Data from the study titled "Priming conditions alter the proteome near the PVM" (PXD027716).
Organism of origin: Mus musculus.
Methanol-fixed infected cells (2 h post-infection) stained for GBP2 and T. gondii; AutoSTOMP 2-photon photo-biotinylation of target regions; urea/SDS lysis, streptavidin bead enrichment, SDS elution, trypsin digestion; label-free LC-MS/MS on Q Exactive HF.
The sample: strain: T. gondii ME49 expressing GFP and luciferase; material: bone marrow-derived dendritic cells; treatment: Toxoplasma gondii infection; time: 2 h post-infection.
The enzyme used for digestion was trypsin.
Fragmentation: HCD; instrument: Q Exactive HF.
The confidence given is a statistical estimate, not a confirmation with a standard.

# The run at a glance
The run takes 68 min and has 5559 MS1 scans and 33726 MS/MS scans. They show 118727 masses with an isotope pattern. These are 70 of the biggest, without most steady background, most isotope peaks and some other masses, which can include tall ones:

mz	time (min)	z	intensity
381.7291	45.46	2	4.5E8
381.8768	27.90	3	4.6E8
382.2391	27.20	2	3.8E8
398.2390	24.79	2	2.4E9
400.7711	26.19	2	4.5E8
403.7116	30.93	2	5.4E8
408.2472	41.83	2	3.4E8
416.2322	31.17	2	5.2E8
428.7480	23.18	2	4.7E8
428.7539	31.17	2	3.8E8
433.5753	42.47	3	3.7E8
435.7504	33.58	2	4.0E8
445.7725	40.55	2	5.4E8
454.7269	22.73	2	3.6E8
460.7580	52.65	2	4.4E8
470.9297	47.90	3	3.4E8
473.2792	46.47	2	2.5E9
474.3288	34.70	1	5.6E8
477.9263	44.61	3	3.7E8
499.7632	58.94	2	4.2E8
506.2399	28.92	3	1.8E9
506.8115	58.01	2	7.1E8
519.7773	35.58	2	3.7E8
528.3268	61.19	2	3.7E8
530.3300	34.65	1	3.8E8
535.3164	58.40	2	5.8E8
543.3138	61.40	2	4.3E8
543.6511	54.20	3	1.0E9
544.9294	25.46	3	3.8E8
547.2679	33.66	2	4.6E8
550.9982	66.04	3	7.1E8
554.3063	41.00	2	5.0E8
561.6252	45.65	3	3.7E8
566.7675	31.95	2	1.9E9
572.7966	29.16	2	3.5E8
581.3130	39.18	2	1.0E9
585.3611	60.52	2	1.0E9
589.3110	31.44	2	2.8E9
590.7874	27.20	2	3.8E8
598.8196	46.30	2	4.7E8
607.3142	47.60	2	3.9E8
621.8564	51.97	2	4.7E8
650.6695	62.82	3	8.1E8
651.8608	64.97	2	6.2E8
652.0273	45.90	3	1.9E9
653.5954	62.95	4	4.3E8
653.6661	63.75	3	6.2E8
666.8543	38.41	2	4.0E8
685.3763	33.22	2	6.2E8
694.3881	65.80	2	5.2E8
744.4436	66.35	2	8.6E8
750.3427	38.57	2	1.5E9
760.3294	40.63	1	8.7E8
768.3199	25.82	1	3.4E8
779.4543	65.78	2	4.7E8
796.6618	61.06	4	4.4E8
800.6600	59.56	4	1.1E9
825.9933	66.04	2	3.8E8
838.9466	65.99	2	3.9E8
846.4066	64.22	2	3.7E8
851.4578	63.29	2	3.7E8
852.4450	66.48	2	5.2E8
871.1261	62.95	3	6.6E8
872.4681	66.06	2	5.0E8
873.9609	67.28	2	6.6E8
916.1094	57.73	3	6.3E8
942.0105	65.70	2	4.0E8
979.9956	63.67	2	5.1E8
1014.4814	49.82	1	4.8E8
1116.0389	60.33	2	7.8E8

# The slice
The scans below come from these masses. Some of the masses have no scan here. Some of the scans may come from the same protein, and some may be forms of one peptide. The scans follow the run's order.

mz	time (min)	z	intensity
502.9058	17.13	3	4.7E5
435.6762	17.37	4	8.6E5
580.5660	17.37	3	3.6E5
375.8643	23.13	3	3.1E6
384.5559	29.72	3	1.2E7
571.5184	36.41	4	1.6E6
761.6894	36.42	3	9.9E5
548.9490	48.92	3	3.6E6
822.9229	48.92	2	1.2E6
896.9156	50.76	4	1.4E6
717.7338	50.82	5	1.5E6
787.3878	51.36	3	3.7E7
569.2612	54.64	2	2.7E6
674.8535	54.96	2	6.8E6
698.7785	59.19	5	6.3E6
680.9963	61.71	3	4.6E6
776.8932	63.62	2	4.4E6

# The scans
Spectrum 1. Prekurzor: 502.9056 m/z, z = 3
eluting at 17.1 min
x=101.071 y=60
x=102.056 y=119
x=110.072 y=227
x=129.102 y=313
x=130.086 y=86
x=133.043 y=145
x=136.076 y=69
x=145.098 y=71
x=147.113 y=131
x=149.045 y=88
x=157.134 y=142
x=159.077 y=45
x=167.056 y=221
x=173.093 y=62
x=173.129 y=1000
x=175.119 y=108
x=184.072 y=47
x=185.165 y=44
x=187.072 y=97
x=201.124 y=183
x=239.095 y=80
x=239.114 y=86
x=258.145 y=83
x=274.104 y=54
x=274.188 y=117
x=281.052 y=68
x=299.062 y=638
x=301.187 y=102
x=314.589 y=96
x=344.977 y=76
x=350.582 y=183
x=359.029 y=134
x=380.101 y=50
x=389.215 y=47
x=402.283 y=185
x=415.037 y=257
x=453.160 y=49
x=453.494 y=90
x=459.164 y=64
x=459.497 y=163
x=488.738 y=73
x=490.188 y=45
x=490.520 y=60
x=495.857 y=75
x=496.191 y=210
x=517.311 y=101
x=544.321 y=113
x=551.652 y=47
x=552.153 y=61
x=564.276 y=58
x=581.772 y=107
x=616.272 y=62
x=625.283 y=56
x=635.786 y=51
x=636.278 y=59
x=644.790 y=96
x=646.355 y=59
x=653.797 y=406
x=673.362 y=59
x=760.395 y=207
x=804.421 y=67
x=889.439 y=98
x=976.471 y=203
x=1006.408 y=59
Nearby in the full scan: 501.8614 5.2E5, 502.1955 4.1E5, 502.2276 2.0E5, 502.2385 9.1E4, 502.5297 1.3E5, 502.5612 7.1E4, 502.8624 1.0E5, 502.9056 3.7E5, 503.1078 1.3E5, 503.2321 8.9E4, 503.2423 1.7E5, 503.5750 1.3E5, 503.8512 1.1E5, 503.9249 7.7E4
Ion assignments: 147.11 [y1 +K], 301.19 [y3 +PG], 544.32 [y5 +SR], 673.36 [y6 +E], 760.40 [y7 +S], 889.44 [y8 +E], 976.47 [y9 +S], 488.74 [y9^2], 581.77 [y11^2 +GE], 625.28 [y12^2 +S], 653.80 [y13^2 +G], 201.12 [b2 +SL], 258.15 [b3 +G], 129.10 [y1-H2O], 130.09 [y1-NH3], 644.79 [y13-H2O^2], 173.13 [a2], 274.10 [internal SGE], 102.06 [E immonium]
Match: SLGSGESESESRPGK
Confidence: confident, 99%
Other possibilities: none
From: Regulator of G-protein signaling 14 (Rgs14, P97492)

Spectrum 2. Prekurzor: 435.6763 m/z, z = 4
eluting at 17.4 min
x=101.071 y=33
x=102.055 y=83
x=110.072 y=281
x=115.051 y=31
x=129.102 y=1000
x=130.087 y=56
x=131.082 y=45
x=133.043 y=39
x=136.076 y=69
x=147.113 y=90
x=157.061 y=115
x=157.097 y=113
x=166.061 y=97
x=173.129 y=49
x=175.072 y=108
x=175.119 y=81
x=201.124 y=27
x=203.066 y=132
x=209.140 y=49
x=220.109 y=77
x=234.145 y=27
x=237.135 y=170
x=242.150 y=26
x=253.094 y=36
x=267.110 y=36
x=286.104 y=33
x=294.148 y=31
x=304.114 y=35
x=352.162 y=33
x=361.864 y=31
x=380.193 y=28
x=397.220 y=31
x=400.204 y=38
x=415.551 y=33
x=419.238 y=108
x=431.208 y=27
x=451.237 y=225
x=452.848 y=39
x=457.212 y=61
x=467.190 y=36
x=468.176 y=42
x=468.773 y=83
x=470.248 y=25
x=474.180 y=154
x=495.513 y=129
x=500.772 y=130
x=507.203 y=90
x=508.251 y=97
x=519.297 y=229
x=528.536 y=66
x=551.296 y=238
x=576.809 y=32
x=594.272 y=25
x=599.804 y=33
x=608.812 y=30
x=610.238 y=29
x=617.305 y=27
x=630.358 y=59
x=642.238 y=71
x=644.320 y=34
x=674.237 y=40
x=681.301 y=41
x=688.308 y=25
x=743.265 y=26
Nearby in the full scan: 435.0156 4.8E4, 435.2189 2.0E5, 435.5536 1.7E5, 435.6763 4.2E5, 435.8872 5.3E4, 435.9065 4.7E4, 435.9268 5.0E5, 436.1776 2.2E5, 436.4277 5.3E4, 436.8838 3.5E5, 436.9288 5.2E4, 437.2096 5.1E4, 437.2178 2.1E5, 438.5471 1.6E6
Ion assignments: 147.11 [y1 +K], 294.15 [y2 +M(ox)], 457.21 [y3 +Y], 594.27 [y4 +H], 681.30 [y5 +S], 674.24 [y10^2], 495.51 [y11^3 +H], 528.54 [y12^3 +V], 157.10 [b2 +GV], 508.25 [b5 +VHD], 642.24 [b11^2], 130.09 [y1-NH3], 617.31 [y5-CH4SO], 129.10 [a2], 209.14 [internal VH-CO], 237.14 [internal VH], 253.09 [internal HD], 352.16 [internal VHD], 467.19 [internal VHDD], 102.06 [E immonium], 110.07 [H immonium], 133.04 [C(cam) immonium], 136.08 [Y immonium]
Match: GVVHDDM(ox)EC(cam)SHYM(ox)K
Confidence: confident, 99%
Other possibilities: none
From: Methionine aminopeptidase 2 (Metap2, O08663)

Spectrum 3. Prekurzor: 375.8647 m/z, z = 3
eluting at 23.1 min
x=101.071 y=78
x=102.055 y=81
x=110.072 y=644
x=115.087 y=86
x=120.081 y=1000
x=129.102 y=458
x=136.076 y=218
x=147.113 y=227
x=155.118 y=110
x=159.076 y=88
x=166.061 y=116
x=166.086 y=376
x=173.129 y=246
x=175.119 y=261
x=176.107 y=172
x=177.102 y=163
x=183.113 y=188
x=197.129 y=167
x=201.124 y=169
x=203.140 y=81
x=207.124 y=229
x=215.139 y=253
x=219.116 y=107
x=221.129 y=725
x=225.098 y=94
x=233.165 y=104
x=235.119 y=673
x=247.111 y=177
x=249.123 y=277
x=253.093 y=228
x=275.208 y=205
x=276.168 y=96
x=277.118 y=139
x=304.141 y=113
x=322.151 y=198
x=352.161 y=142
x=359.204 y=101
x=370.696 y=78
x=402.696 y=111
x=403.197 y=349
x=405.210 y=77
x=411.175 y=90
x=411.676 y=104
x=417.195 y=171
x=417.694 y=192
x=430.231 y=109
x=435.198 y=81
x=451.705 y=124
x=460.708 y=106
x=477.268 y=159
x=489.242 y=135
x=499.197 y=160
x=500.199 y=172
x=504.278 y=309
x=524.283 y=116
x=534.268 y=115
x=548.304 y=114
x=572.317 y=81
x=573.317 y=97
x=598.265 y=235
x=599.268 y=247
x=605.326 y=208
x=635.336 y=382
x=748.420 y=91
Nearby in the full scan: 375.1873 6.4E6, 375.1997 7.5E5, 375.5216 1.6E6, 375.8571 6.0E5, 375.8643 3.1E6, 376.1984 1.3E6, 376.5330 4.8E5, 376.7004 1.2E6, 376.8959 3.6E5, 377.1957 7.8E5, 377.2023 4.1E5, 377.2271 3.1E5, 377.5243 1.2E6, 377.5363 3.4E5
Ion assignments: 147.11 [y1 +K], 275.21 [y2 +K], 477.27 [y4 +SD], 548.30 [y5 +A], 635.34 [y6 +S], 748.42 [y7 +I], 249.12 [b2 +TF], 129.10 [y1-H2O], 430.23 [y8-H2O^2], 221.13 [a2], 102.06 [E immonium], 120.08 [F immonium]
Match: TFEISASDKK
Confidence: confident, 99%
Other possibilities: none
From: Switch-associated protein 70 (Swap70, Q6A028)

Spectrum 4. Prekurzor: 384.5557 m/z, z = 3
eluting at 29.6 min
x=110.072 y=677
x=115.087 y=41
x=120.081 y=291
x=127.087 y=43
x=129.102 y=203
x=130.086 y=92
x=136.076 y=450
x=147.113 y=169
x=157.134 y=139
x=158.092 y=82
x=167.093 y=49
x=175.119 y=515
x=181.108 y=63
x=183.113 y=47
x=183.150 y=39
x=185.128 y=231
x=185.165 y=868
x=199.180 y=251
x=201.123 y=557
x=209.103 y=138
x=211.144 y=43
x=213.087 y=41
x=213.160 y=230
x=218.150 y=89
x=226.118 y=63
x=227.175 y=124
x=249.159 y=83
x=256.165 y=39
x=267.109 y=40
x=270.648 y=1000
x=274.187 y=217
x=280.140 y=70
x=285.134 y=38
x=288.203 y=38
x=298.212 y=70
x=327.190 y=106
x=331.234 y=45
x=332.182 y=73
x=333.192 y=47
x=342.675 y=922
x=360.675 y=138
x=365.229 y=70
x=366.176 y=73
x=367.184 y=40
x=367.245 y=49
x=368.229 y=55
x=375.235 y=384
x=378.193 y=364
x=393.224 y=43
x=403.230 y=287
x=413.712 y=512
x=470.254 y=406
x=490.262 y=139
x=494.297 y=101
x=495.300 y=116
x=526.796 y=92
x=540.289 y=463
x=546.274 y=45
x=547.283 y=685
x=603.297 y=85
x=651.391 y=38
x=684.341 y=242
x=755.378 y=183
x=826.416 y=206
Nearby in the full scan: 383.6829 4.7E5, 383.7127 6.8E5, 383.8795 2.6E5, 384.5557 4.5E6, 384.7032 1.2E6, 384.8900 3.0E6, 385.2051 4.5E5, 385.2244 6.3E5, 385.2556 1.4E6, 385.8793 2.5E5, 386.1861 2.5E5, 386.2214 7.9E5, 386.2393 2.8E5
Ion assignments: no ion series assigned
Match: no peptide assigned

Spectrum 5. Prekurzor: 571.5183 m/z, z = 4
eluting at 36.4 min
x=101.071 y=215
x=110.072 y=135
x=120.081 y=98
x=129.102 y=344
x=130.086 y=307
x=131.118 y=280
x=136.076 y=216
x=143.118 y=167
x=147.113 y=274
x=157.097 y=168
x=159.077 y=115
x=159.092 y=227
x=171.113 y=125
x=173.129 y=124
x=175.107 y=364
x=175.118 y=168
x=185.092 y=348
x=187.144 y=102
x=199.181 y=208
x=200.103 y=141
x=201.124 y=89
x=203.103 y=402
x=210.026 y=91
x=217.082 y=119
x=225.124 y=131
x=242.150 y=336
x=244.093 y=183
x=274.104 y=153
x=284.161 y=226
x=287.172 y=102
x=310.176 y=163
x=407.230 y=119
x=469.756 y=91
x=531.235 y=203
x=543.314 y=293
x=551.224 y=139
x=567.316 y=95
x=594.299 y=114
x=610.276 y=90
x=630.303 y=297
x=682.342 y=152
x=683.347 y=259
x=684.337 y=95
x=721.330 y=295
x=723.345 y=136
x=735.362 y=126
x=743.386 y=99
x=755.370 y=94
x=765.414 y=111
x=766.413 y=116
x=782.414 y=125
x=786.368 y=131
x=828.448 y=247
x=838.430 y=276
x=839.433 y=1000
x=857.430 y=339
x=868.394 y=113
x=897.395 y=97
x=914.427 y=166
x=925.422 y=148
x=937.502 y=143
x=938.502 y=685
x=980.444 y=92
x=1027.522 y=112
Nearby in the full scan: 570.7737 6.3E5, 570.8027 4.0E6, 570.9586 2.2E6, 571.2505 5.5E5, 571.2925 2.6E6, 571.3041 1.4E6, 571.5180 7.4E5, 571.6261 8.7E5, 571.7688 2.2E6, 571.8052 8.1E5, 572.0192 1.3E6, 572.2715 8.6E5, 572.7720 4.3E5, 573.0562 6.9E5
Ion assignments: 147.11 [y1 +K], 310.18 [y2 +Y], 723.35 [y5 +FEH], 980.44 [y7 +EQ], 543.31 [b5], 129.10 [y1-H2O], 130.09 [y1-NH3], 610.28 [y9-NH3^2], 897.40 [y15-H2O^2], 101.07 [Q immonium], 110.07 [H immonium], 120.08 [F immonium], 136.08 [Y immonium], 159.09 [W immonium]
Match: KLTEAM(ox)GGGWQQEQFEHYK
Confidence: fairly confident, 90%
Other possibilities: none
From: Switch-associated protein 70 (Swap70, Q6A028)
Looks chimeric with: TDGFGIDTC(cam)R [z=2] - 175.12 [y1], 217.08 [b2], 274.10 [b3], 551.22 [y4], 721.33 [y6], 868.39 [y7], 925.42 [y8]

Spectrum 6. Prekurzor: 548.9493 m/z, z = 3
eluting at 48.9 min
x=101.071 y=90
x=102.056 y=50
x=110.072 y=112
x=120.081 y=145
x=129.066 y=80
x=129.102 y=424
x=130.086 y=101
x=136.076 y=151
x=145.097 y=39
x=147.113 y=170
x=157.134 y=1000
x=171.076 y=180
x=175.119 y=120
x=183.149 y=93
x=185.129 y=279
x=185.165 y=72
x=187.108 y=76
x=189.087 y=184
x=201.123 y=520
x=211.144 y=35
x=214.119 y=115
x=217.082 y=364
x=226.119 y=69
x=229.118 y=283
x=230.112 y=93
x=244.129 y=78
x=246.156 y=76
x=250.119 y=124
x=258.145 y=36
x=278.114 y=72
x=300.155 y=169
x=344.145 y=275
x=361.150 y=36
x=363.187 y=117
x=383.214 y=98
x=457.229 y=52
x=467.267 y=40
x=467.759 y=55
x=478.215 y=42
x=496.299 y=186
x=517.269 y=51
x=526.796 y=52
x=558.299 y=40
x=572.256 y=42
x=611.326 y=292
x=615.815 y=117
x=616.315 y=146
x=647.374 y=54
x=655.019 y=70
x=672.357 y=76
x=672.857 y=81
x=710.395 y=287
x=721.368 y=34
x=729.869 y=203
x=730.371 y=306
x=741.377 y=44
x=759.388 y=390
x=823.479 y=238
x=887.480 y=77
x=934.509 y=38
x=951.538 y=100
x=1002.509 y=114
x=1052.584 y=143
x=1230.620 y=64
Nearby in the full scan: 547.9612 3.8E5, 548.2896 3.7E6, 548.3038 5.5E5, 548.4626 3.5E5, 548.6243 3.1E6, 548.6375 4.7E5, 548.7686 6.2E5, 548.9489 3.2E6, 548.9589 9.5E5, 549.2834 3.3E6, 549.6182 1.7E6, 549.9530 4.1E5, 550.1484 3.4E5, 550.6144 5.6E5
Ion assignments: 175.12 [y1 +R], 246.16 [y2 +A], 383.21 [y3 +H], 496.30 [y4 +L], 611.33 [y5 +D], 710.40 [y6 +V], 823.48 [y7 +L], 951.54 [y8 +Q], 1052.58 [y9 +T], 526.80 [y9^2], 217.08 [b2 +TD], 934.51 [y8-NH3], 467.27 [y8-H2O^2], 467.76 [y8-NH3^2], 189.09 [a2], 101.07 [Q immonium], 110.07 [H immonium], 136.08 [Y immonium]
Match: TDVNYTQLVDLHAR
Confidence: confident, 99%
Other possibilities: none
From: Phospholipid hydroperoxide glutathione peroxidase GPX4 (Gpx4, O70325)

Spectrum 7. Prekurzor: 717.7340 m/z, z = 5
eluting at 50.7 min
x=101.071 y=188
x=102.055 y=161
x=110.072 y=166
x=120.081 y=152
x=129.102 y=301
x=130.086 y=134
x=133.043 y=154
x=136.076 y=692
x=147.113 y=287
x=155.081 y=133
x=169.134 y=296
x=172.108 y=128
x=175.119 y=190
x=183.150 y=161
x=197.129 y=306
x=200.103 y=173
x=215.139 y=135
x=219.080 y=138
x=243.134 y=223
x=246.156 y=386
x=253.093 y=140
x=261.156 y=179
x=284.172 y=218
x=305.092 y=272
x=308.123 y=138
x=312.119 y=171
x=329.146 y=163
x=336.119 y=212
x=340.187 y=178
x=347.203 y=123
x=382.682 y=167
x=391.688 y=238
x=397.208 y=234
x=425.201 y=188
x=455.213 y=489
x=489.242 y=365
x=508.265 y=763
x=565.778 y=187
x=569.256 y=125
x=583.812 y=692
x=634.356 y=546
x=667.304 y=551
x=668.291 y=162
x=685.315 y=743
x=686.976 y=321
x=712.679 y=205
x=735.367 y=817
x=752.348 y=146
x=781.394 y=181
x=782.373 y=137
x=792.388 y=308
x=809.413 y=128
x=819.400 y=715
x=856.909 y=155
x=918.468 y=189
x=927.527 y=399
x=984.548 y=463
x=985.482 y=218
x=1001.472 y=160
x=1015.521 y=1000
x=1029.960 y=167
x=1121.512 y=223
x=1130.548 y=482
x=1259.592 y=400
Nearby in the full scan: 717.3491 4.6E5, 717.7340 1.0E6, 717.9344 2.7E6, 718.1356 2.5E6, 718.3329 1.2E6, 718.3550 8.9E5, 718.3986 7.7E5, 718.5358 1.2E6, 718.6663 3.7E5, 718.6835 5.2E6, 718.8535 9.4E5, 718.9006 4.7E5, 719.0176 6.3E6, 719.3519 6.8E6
Ion assignments: 147.11 [y1 +K], 261.16 [y2 +N], 634.36 [y5 +PYL], 781.39 [y6 +M(ox)], 1001.47 [y8 +GY], 792.39 [y14^2], 856.91 [y15^2 +E], 197.13 [b2 +VP], 1029.96 [b18^2], 686.98 [b18^3], 752.35 [b20^3 +PV], 129.10 [y1-H2O], 130.09 [y1-NH3], 382.68 [y6-NH3^2], 169.13 [a2], 101.07 [Q immonium], 102.06 [E immonium], 110.07 [H immonium], 120.08 [F immonium], 136.08 [Y immonium]
Match: VPHDPVALEEHFRDDDEGPVSNQGYM(ox)PYLNK
Confidence: fairly confident, 90%
Other possibilities: none
From: Switch-associated protein 70 (Swap70, Q6A028)
Looks chimeric with: QAEIENPLEDPVTGDYVHK [z=3] - 200.10 [b2], 284.17 [y2], 329.15 [b3], 685.32 [b6], 782.37 [b7], 819.40 [y7], 918.47 [y8], 1015.52 [y9], 1130.55 [y10], 1259.59 [y11]

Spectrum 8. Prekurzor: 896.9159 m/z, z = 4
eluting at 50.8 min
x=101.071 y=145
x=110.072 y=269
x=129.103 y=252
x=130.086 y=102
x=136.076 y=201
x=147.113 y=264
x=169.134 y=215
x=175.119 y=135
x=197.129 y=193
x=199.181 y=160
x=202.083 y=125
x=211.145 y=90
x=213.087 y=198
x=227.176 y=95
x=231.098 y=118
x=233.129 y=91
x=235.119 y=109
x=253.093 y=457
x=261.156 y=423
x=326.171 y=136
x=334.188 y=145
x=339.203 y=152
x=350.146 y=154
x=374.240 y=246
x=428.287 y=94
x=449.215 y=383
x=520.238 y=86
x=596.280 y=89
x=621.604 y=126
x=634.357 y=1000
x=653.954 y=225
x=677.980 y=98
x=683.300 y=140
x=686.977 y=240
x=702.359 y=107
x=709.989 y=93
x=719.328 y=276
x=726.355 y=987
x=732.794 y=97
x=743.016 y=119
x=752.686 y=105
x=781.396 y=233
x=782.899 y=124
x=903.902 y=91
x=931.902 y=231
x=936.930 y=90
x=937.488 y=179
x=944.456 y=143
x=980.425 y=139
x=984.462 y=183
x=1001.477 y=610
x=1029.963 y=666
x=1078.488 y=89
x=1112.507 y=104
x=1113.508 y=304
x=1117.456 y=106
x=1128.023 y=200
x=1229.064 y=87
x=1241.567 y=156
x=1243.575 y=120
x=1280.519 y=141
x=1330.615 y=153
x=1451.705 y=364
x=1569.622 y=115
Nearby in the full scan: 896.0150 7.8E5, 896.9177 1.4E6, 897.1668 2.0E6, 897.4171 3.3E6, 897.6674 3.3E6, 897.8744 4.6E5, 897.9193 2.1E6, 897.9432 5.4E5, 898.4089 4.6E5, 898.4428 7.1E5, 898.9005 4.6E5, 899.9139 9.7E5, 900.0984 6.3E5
The same neutral mass as scan 7, at another charge and at about the same time. The peaks in common include that scan's b2, b18^2, b18^3, y1, y2, y5, y6 and y8.
Ion assignments: 147.11 [y1 +K], 261.16 [y2 +N], 374.24 [y3 +L], 634.36 [y5 +PY], 781.40 [y6 +M(ox)], 944.46 [y7 +Y], 1001.48 [y8 +G], 1243.58 [y10 +NQ], 1330.62 [y11 +S], 197.13 [b2 +VP], 334.19 [b3 +H], 449.22 [b4 +D], 936.93 [b16^2], 1029.96 [b18^2 +EG], 686.98 [b18^3], 1078.49 [b19^2 +P], 719.33 [b19^3], 1128.02 [b20^2 +V], 129.10 [y1-H2O], 130.09 [y1-NH3], 1112.51 [y9-NH3], 169.13 [a2], 202.08 [internal SN], 213.09 [internal DP], 235.12 [internal PH], 253.09 [internal HD], 350.15 [internal PHD], 101.07 [Q immonium], 110.07 [H immonium], 136.08 [Y immonium]
Match: VPHDPVALEEHFRDDDEGPVSNQGYM(ox)PYLNK
Confidence: confident, 99%
Other possibilities: none
From: Switch-associated protein 70 (Swap70, Q6A028)

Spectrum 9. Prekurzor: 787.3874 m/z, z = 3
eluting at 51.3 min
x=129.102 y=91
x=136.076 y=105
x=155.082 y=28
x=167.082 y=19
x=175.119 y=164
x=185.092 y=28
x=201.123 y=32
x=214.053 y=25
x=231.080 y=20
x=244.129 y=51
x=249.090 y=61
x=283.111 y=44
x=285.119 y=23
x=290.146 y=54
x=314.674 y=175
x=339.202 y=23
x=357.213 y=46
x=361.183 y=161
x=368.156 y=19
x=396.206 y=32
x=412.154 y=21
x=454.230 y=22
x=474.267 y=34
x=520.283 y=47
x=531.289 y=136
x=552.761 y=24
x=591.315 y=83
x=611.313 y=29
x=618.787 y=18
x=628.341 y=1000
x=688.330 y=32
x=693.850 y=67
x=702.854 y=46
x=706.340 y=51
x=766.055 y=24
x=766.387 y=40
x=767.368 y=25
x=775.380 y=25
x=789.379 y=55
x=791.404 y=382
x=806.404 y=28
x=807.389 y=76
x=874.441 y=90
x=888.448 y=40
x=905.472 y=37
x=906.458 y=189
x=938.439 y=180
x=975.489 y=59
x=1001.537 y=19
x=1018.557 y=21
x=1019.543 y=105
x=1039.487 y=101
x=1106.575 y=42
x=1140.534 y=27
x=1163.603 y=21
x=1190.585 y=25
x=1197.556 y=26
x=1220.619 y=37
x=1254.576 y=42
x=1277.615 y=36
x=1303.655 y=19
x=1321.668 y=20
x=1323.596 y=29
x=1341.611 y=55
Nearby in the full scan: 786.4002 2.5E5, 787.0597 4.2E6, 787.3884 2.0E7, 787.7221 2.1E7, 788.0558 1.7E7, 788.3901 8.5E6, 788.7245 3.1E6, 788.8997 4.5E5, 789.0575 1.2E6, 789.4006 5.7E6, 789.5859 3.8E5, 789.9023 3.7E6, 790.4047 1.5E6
Ion assignments: 791.40 [y6], 396.21 [y6^2], 938.44 [y7 +M(ox)], 1039.49 [y8 +T], 906.46 [b15^2], 129.10 [y1-H2O], 874.44 [y7-CH4SO], 975.49 [y8-CH4SO], 1018.56 [b8-H2O], 1019.54 [b8-NH3], 136.08 [Y immonium]
Match: KYVMSWIKPGMTM(ox)IEIC(cam)EK
Confidence: tentative, 60%
Other possibilities: none
From: Methionine aminopeptidase 2 (Metap2, O08663), if the peptide is right

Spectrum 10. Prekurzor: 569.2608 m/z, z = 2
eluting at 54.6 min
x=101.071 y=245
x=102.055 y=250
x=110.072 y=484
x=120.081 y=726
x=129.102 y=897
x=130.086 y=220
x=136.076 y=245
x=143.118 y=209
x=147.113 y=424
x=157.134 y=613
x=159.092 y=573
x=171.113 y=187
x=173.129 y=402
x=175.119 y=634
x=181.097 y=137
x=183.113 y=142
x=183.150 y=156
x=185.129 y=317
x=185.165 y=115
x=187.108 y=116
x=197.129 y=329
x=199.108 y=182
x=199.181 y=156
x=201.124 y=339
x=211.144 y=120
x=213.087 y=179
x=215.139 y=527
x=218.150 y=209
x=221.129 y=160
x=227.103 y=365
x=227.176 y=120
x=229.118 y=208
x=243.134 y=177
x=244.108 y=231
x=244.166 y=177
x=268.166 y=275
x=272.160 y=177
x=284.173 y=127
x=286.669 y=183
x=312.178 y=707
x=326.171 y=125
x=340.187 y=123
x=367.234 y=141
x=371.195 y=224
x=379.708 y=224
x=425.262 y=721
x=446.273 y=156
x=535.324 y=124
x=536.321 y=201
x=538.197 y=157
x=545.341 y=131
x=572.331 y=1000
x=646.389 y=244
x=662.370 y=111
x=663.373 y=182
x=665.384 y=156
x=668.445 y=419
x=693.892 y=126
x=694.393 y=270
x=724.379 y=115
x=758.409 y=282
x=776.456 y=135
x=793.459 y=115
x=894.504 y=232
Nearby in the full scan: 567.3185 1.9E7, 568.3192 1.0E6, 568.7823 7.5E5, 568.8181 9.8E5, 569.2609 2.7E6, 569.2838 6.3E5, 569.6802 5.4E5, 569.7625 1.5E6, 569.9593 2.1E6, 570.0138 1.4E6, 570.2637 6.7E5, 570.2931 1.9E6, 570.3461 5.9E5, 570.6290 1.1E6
Ion assignments: 175.12 [y1 +R], 312.18 [y2 +H], 425.26 [y3 +L], 572.33 [y4 +F], 286.67 [y4^2], 758.41 [y5 +W], 379.71 [y5^2], 229.12 [b2 +ID], 371.20 [y5-NH3^2], 201.12 [a2], 110.07 [H immonium], 120.08 [F immonium], 159.09 [W immonium]
Match: IDC(triox)WFLHR
Confidence: fairly confident, 90%
Other possibilities: none
From: Multifunctional protein CAD (Cad, B2RQC6)

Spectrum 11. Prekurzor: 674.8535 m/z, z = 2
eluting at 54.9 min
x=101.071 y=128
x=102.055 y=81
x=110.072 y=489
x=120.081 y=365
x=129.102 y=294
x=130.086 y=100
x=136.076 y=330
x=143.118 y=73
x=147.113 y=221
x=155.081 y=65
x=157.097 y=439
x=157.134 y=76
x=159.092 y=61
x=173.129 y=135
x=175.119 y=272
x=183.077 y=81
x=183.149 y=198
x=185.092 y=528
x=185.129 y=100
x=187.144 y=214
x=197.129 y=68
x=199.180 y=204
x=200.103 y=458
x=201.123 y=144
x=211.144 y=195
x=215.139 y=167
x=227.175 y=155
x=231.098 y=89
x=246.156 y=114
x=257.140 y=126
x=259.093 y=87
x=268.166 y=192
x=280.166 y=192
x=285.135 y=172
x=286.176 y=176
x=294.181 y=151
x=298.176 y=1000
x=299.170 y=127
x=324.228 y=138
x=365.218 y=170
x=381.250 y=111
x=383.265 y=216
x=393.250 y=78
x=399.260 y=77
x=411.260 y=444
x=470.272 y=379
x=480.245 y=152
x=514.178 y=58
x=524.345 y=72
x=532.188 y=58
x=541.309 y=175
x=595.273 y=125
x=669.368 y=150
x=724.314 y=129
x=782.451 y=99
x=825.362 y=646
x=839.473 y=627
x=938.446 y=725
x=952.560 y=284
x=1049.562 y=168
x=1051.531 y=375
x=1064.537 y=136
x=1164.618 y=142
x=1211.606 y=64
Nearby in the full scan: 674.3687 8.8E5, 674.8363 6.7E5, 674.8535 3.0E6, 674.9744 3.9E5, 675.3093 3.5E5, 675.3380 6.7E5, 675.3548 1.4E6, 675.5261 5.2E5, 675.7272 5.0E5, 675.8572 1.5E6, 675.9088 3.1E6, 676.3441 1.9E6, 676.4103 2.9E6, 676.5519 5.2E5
Ion assignments: 147.11 [y1 +K], 294.18 [y2 +F], 365.22 [y3 +A], 480.25 [y4 +D], 595.27 [y5 +D], 724.31 [y6 +E], 825.36 [y7 +T], 938.45 [y8 +I], 1051.53 [y9 +L], 1164.62 [y10 +L], 185.09 [b2 +SP], 298.18 [b3 +L], 411.26 [b4 +L], 524.35 [b5 +I], 129.10 [y1-H2O], 130.09 [y1-NH3], 280.17 [b3-H2O], 393.25 [b4-H2O], 157.10 [a2], 383.27 [a4], 183.15 [internal PL-CO], 187.14 [internal IT-CO], 197.13 [internal IT-H2O], 199.18 [internal LL-CO], 211.14 [internal PL], 215.14 [internal IT], 227.18 [internal LL], 231.10 [internal TE], 324.23 [internal PLL], 102.06 [E immonium], 120.08 [F immonium]
Match: SPLLITEDDAFK
Confidence: confident, 99%
Other possibilities: none
From: Switch-associated protein 70 (Swap70, Q6A028)

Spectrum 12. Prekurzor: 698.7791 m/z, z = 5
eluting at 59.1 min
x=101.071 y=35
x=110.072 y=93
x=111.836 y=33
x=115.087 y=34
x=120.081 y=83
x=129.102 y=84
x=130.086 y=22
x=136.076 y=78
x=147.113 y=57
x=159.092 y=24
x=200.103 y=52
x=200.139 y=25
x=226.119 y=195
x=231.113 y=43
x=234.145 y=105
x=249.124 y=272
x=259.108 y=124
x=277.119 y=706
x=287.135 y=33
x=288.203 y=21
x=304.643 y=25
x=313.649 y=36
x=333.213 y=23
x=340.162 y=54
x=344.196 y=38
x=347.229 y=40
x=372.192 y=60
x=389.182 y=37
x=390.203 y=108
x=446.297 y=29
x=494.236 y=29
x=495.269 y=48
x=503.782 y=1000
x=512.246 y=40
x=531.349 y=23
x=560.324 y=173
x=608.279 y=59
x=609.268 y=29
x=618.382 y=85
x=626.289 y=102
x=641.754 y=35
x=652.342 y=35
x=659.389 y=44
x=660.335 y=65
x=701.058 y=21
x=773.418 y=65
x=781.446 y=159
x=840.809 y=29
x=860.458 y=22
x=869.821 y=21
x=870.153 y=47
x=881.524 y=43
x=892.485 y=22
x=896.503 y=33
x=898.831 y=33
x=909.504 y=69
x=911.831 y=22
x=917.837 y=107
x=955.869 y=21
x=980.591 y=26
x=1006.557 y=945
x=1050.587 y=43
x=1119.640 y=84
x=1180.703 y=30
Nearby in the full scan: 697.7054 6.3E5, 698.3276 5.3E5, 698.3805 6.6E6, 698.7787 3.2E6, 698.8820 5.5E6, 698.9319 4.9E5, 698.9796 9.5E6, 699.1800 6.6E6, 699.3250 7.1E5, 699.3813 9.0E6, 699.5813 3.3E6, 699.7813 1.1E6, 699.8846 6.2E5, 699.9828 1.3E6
Ion assignments: 147.11 [y1 +K], 333.21 [y3 +SV], 446.30 [y4 +L], 881.52 [y8], 980.59 [y9 +V], 1180.70 [y11 +SL], 659.39 [y12^2 +H], 1050.59 [y19^2], 840.81 [y23^3], 869.82 [y24^3 +S], 898.83 [y25^3 +S], 917.84 [y26^3 +G], 200.10 [b2 +QA], 287.14 [b3 +S], 512.25 [b5 +PQ], 626.29 [b6 +N], 129.10 [y1-H2O], 130.09 [y1-NH3], 494.24 [b5-H2O], 608.28 [b6-H2O], 609.27 [b6-NH3], 101.07 [a1], 110.07 [H immonium], 870.15 [y24^3 13C]
Match: QASPQNLGSSGLLHPQM(ox)SPLLHSLVGQHILSVK
Confidence: confident, 99%
Other possibilities: none
From: Multifunctional protein CAD (Cad, B2RQC6)
Looks chimeric with: EFLPQYSALISK [z=2] - 234.15 [y2], 277.12 [b2], 347.23 [y3], 390.20 [b3], 531.35 [y5], 618.38 [y6], 781.45 [y7], 909.50 [y8], 1006.56 [y9], 1119.64 [y10]

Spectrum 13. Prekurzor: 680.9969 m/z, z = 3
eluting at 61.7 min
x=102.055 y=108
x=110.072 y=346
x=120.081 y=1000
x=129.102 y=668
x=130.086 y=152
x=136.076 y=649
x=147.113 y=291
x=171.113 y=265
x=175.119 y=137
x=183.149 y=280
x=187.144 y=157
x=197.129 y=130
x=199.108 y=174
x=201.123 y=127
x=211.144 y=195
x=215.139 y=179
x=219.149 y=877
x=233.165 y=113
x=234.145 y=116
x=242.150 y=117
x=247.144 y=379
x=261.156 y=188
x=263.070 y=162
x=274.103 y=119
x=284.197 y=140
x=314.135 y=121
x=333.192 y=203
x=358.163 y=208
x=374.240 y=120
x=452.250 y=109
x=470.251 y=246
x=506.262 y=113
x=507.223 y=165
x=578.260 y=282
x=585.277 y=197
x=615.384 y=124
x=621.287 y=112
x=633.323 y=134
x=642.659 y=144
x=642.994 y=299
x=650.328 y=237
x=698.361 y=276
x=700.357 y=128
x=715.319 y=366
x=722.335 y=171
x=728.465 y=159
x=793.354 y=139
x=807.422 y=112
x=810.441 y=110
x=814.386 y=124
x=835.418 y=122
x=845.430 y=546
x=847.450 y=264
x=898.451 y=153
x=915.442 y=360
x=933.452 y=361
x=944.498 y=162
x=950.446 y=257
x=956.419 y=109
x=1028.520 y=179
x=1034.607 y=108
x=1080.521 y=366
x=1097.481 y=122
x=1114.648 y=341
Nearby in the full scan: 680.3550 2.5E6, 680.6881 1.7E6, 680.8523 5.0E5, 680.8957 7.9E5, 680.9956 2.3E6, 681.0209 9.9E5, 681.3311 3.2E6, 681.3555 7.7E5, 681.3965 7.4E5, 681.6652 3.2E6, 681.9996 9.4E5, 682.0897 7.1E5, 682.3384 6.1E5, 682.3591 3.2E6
Ion assignments: 147.11 [y1 +K], 333.19 [y2 +W], 470.25 [y3 +H], 585.28 [y4 +D], 698.36 [y5 +L], 845.43 [y6 +F], 944.50 [y7 +V], 506.26 [b4], 621.29 [b5 +D], 722.34 [b6 +T], 835.42 [b7 +L], 950.45 [b8 +D], 1097.48 [b9 +M(ox)], 129.10 [y1-H2O], 130.09 [y1-NH3], 807.42 [a7], 110.07 [H immonium], 120.08 [F immonium], 136.08 [Y immonium]
Match: KYDVDTLDM(ox)VFLDHWK
Confidence: confident, 99%
Other possibilities: none
From: Catechol O-methyltransferase (Comt, O88587)
Looks chimeric with: LPTDTLQELLTVHAAC(cam)EK [z=3] - 211.14 [b2], 507.22 [y4], 578.26 [y5], 715.32 [y6], 814.39 [y7], 898.45 [b8], 1028.52 [y9]

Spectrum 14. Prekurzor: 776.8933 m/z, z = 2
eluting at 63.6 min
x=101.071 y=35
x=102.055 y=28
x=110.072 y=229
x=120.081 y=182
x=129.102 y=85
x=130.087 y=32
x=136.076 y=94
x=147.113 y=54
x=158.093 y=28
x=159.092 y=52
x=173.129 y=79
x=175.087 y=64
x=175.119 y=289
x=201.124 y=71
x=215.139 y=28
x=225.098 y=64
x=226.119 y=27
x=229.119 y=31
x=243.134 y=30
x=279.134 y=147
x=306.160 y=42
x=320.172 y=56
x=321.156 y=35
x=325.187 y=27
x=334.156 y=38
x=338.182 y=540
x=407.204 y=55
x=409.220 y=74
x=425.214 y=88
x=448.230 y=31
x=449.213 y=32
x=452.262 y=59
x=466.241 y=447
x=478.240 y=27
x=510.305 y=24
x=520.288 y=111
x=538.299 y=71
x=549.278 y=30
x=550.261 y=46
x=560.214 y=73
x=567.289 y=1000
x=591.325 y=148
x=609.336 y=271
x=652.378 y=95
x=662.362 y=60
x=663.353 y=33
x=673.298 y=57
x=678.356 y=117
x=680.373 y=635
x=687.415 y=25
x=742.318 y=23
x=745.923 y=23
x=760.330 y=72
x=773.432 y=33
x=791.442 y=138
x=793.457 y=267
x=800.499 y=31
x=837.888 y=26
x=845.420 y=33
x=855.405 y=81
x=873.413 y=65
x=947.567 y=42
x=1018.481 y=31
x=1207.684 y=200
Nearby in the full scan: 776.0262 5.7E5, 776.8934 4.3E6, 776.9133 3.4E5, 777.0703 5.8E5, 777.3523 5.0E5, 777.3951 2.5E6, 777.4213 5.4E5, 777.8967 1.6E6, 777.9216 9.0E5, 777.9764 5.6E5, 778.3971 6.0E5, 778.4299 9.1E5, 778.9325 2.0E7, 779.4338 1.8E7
Ion assignments: 175.12 [y1 +R], 466.24 [y3 +QY], 567.29 [y4 +T], 680.37 [y5 +L], 793.46 [y6 +L], 201.12 [b2 +TV], 338.18 [b3 +H], 425.21 [b4 +S], 538.30 [b5 +L], 609.34 [b6 +A], 760.33 [b7 +C(triox)], 873.41 [b8 +L], 158.09 [y1-NH3], 321.16 [y2-NH3], 448.23 [y3-H2O], 449.21 [y3-NH3], 549.28 [y4-H2O], 550.26 [y4-NH3], 662.36 [y5-H2O], 663.35 [y5-NH3], 320.17 [b3-H2O], 407.20 [b4-H2O], 520.29 [b5-H2O], 591.33 [b6-H2O], 742.32 [b7-H2O], 855.41 [b8-H2O], 173.13 [a2], 510.31 [a5], 845.42 [a8], 215.14 [internal LT], 225.10 [internal HS], 409.22 [internal HSLA], 101.07 [Q immonium], 110.07 [H immonium], 136.08 [Y immonium]
Match: TVHSLAC(triox)LLTQYR
Confidence: fairly confident, 85%
Other possibilities: none
From: Multifunctional protein CAD (Cad, B2RQC6)

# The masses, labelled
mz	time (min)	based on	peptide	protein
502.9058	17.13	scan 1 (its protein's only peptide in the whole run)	SLGSGESESESRPGK	Rgs14 (rests on one peptide)
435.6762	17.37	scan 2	GVVHDDM(ox)EC(cam)SHYM(ox)K	Metap2
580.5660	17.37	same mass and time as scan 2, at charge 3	GVVHDDM(ox)EC(cam)SHYM(ox)K	Metap2
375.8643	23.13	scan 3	TFEISASDKK	Swap70
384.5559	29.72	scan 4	not assigned	-
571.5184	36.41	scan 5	KLTEAM(ox)GGGWQQEQFEHYK	Swap70
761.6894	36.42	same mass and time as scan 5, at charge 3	KLTEAM(ox)GGGWQQEQFEHYK	Swap70
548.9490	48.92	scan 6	TDVNYTQLVDLHAR	Gpx4
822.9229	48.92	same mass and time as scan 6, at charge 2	TDVNYTQLVDLHAR	Gpx4
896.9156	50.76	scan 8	VPHDPVALEEHFRDDDEGPVSNQGYM(ox)PYLNK	Swap70
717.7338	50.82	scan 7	VPHDPVALEEHFRDDDEGPVSNQGYM(ox)PYLNK	Swap70
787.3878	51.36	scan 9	KYVMSWIKPGMTM(ox)IEIC(cam)EK (uncertain)	Metap2, if the peptide is right
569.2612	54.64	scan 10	IDC(triox)WFLHR	Cad
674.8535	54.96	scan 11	SPLLITEDDAFK	Swap70
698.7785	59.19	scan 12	QASPQNLGSSGLLHPQM(ox)SPLLHSLVGQHILSVK	Cad
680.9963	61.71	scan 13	KYDVDTLDM(ox)VFLDHWK	Comt
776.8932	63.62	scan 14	TVHSLAC(triox)LLTQYR	Cad

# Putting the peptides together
- Scans 3, 5, 7, 8 and 11: 4 peptides of Switch-associated protein 70 (Swap70, Q6A028). These scans cover residues 45-75, 106-117, 145-163 and 283-292 of its 585 residues.
- Scans 10, 12 and 14: 3 peptides of Multifunctional protein CAD (Cad, B2RQC6). These scans cover residues 832-839, 1898-1930 and 2086-2098 of its 2225 residues.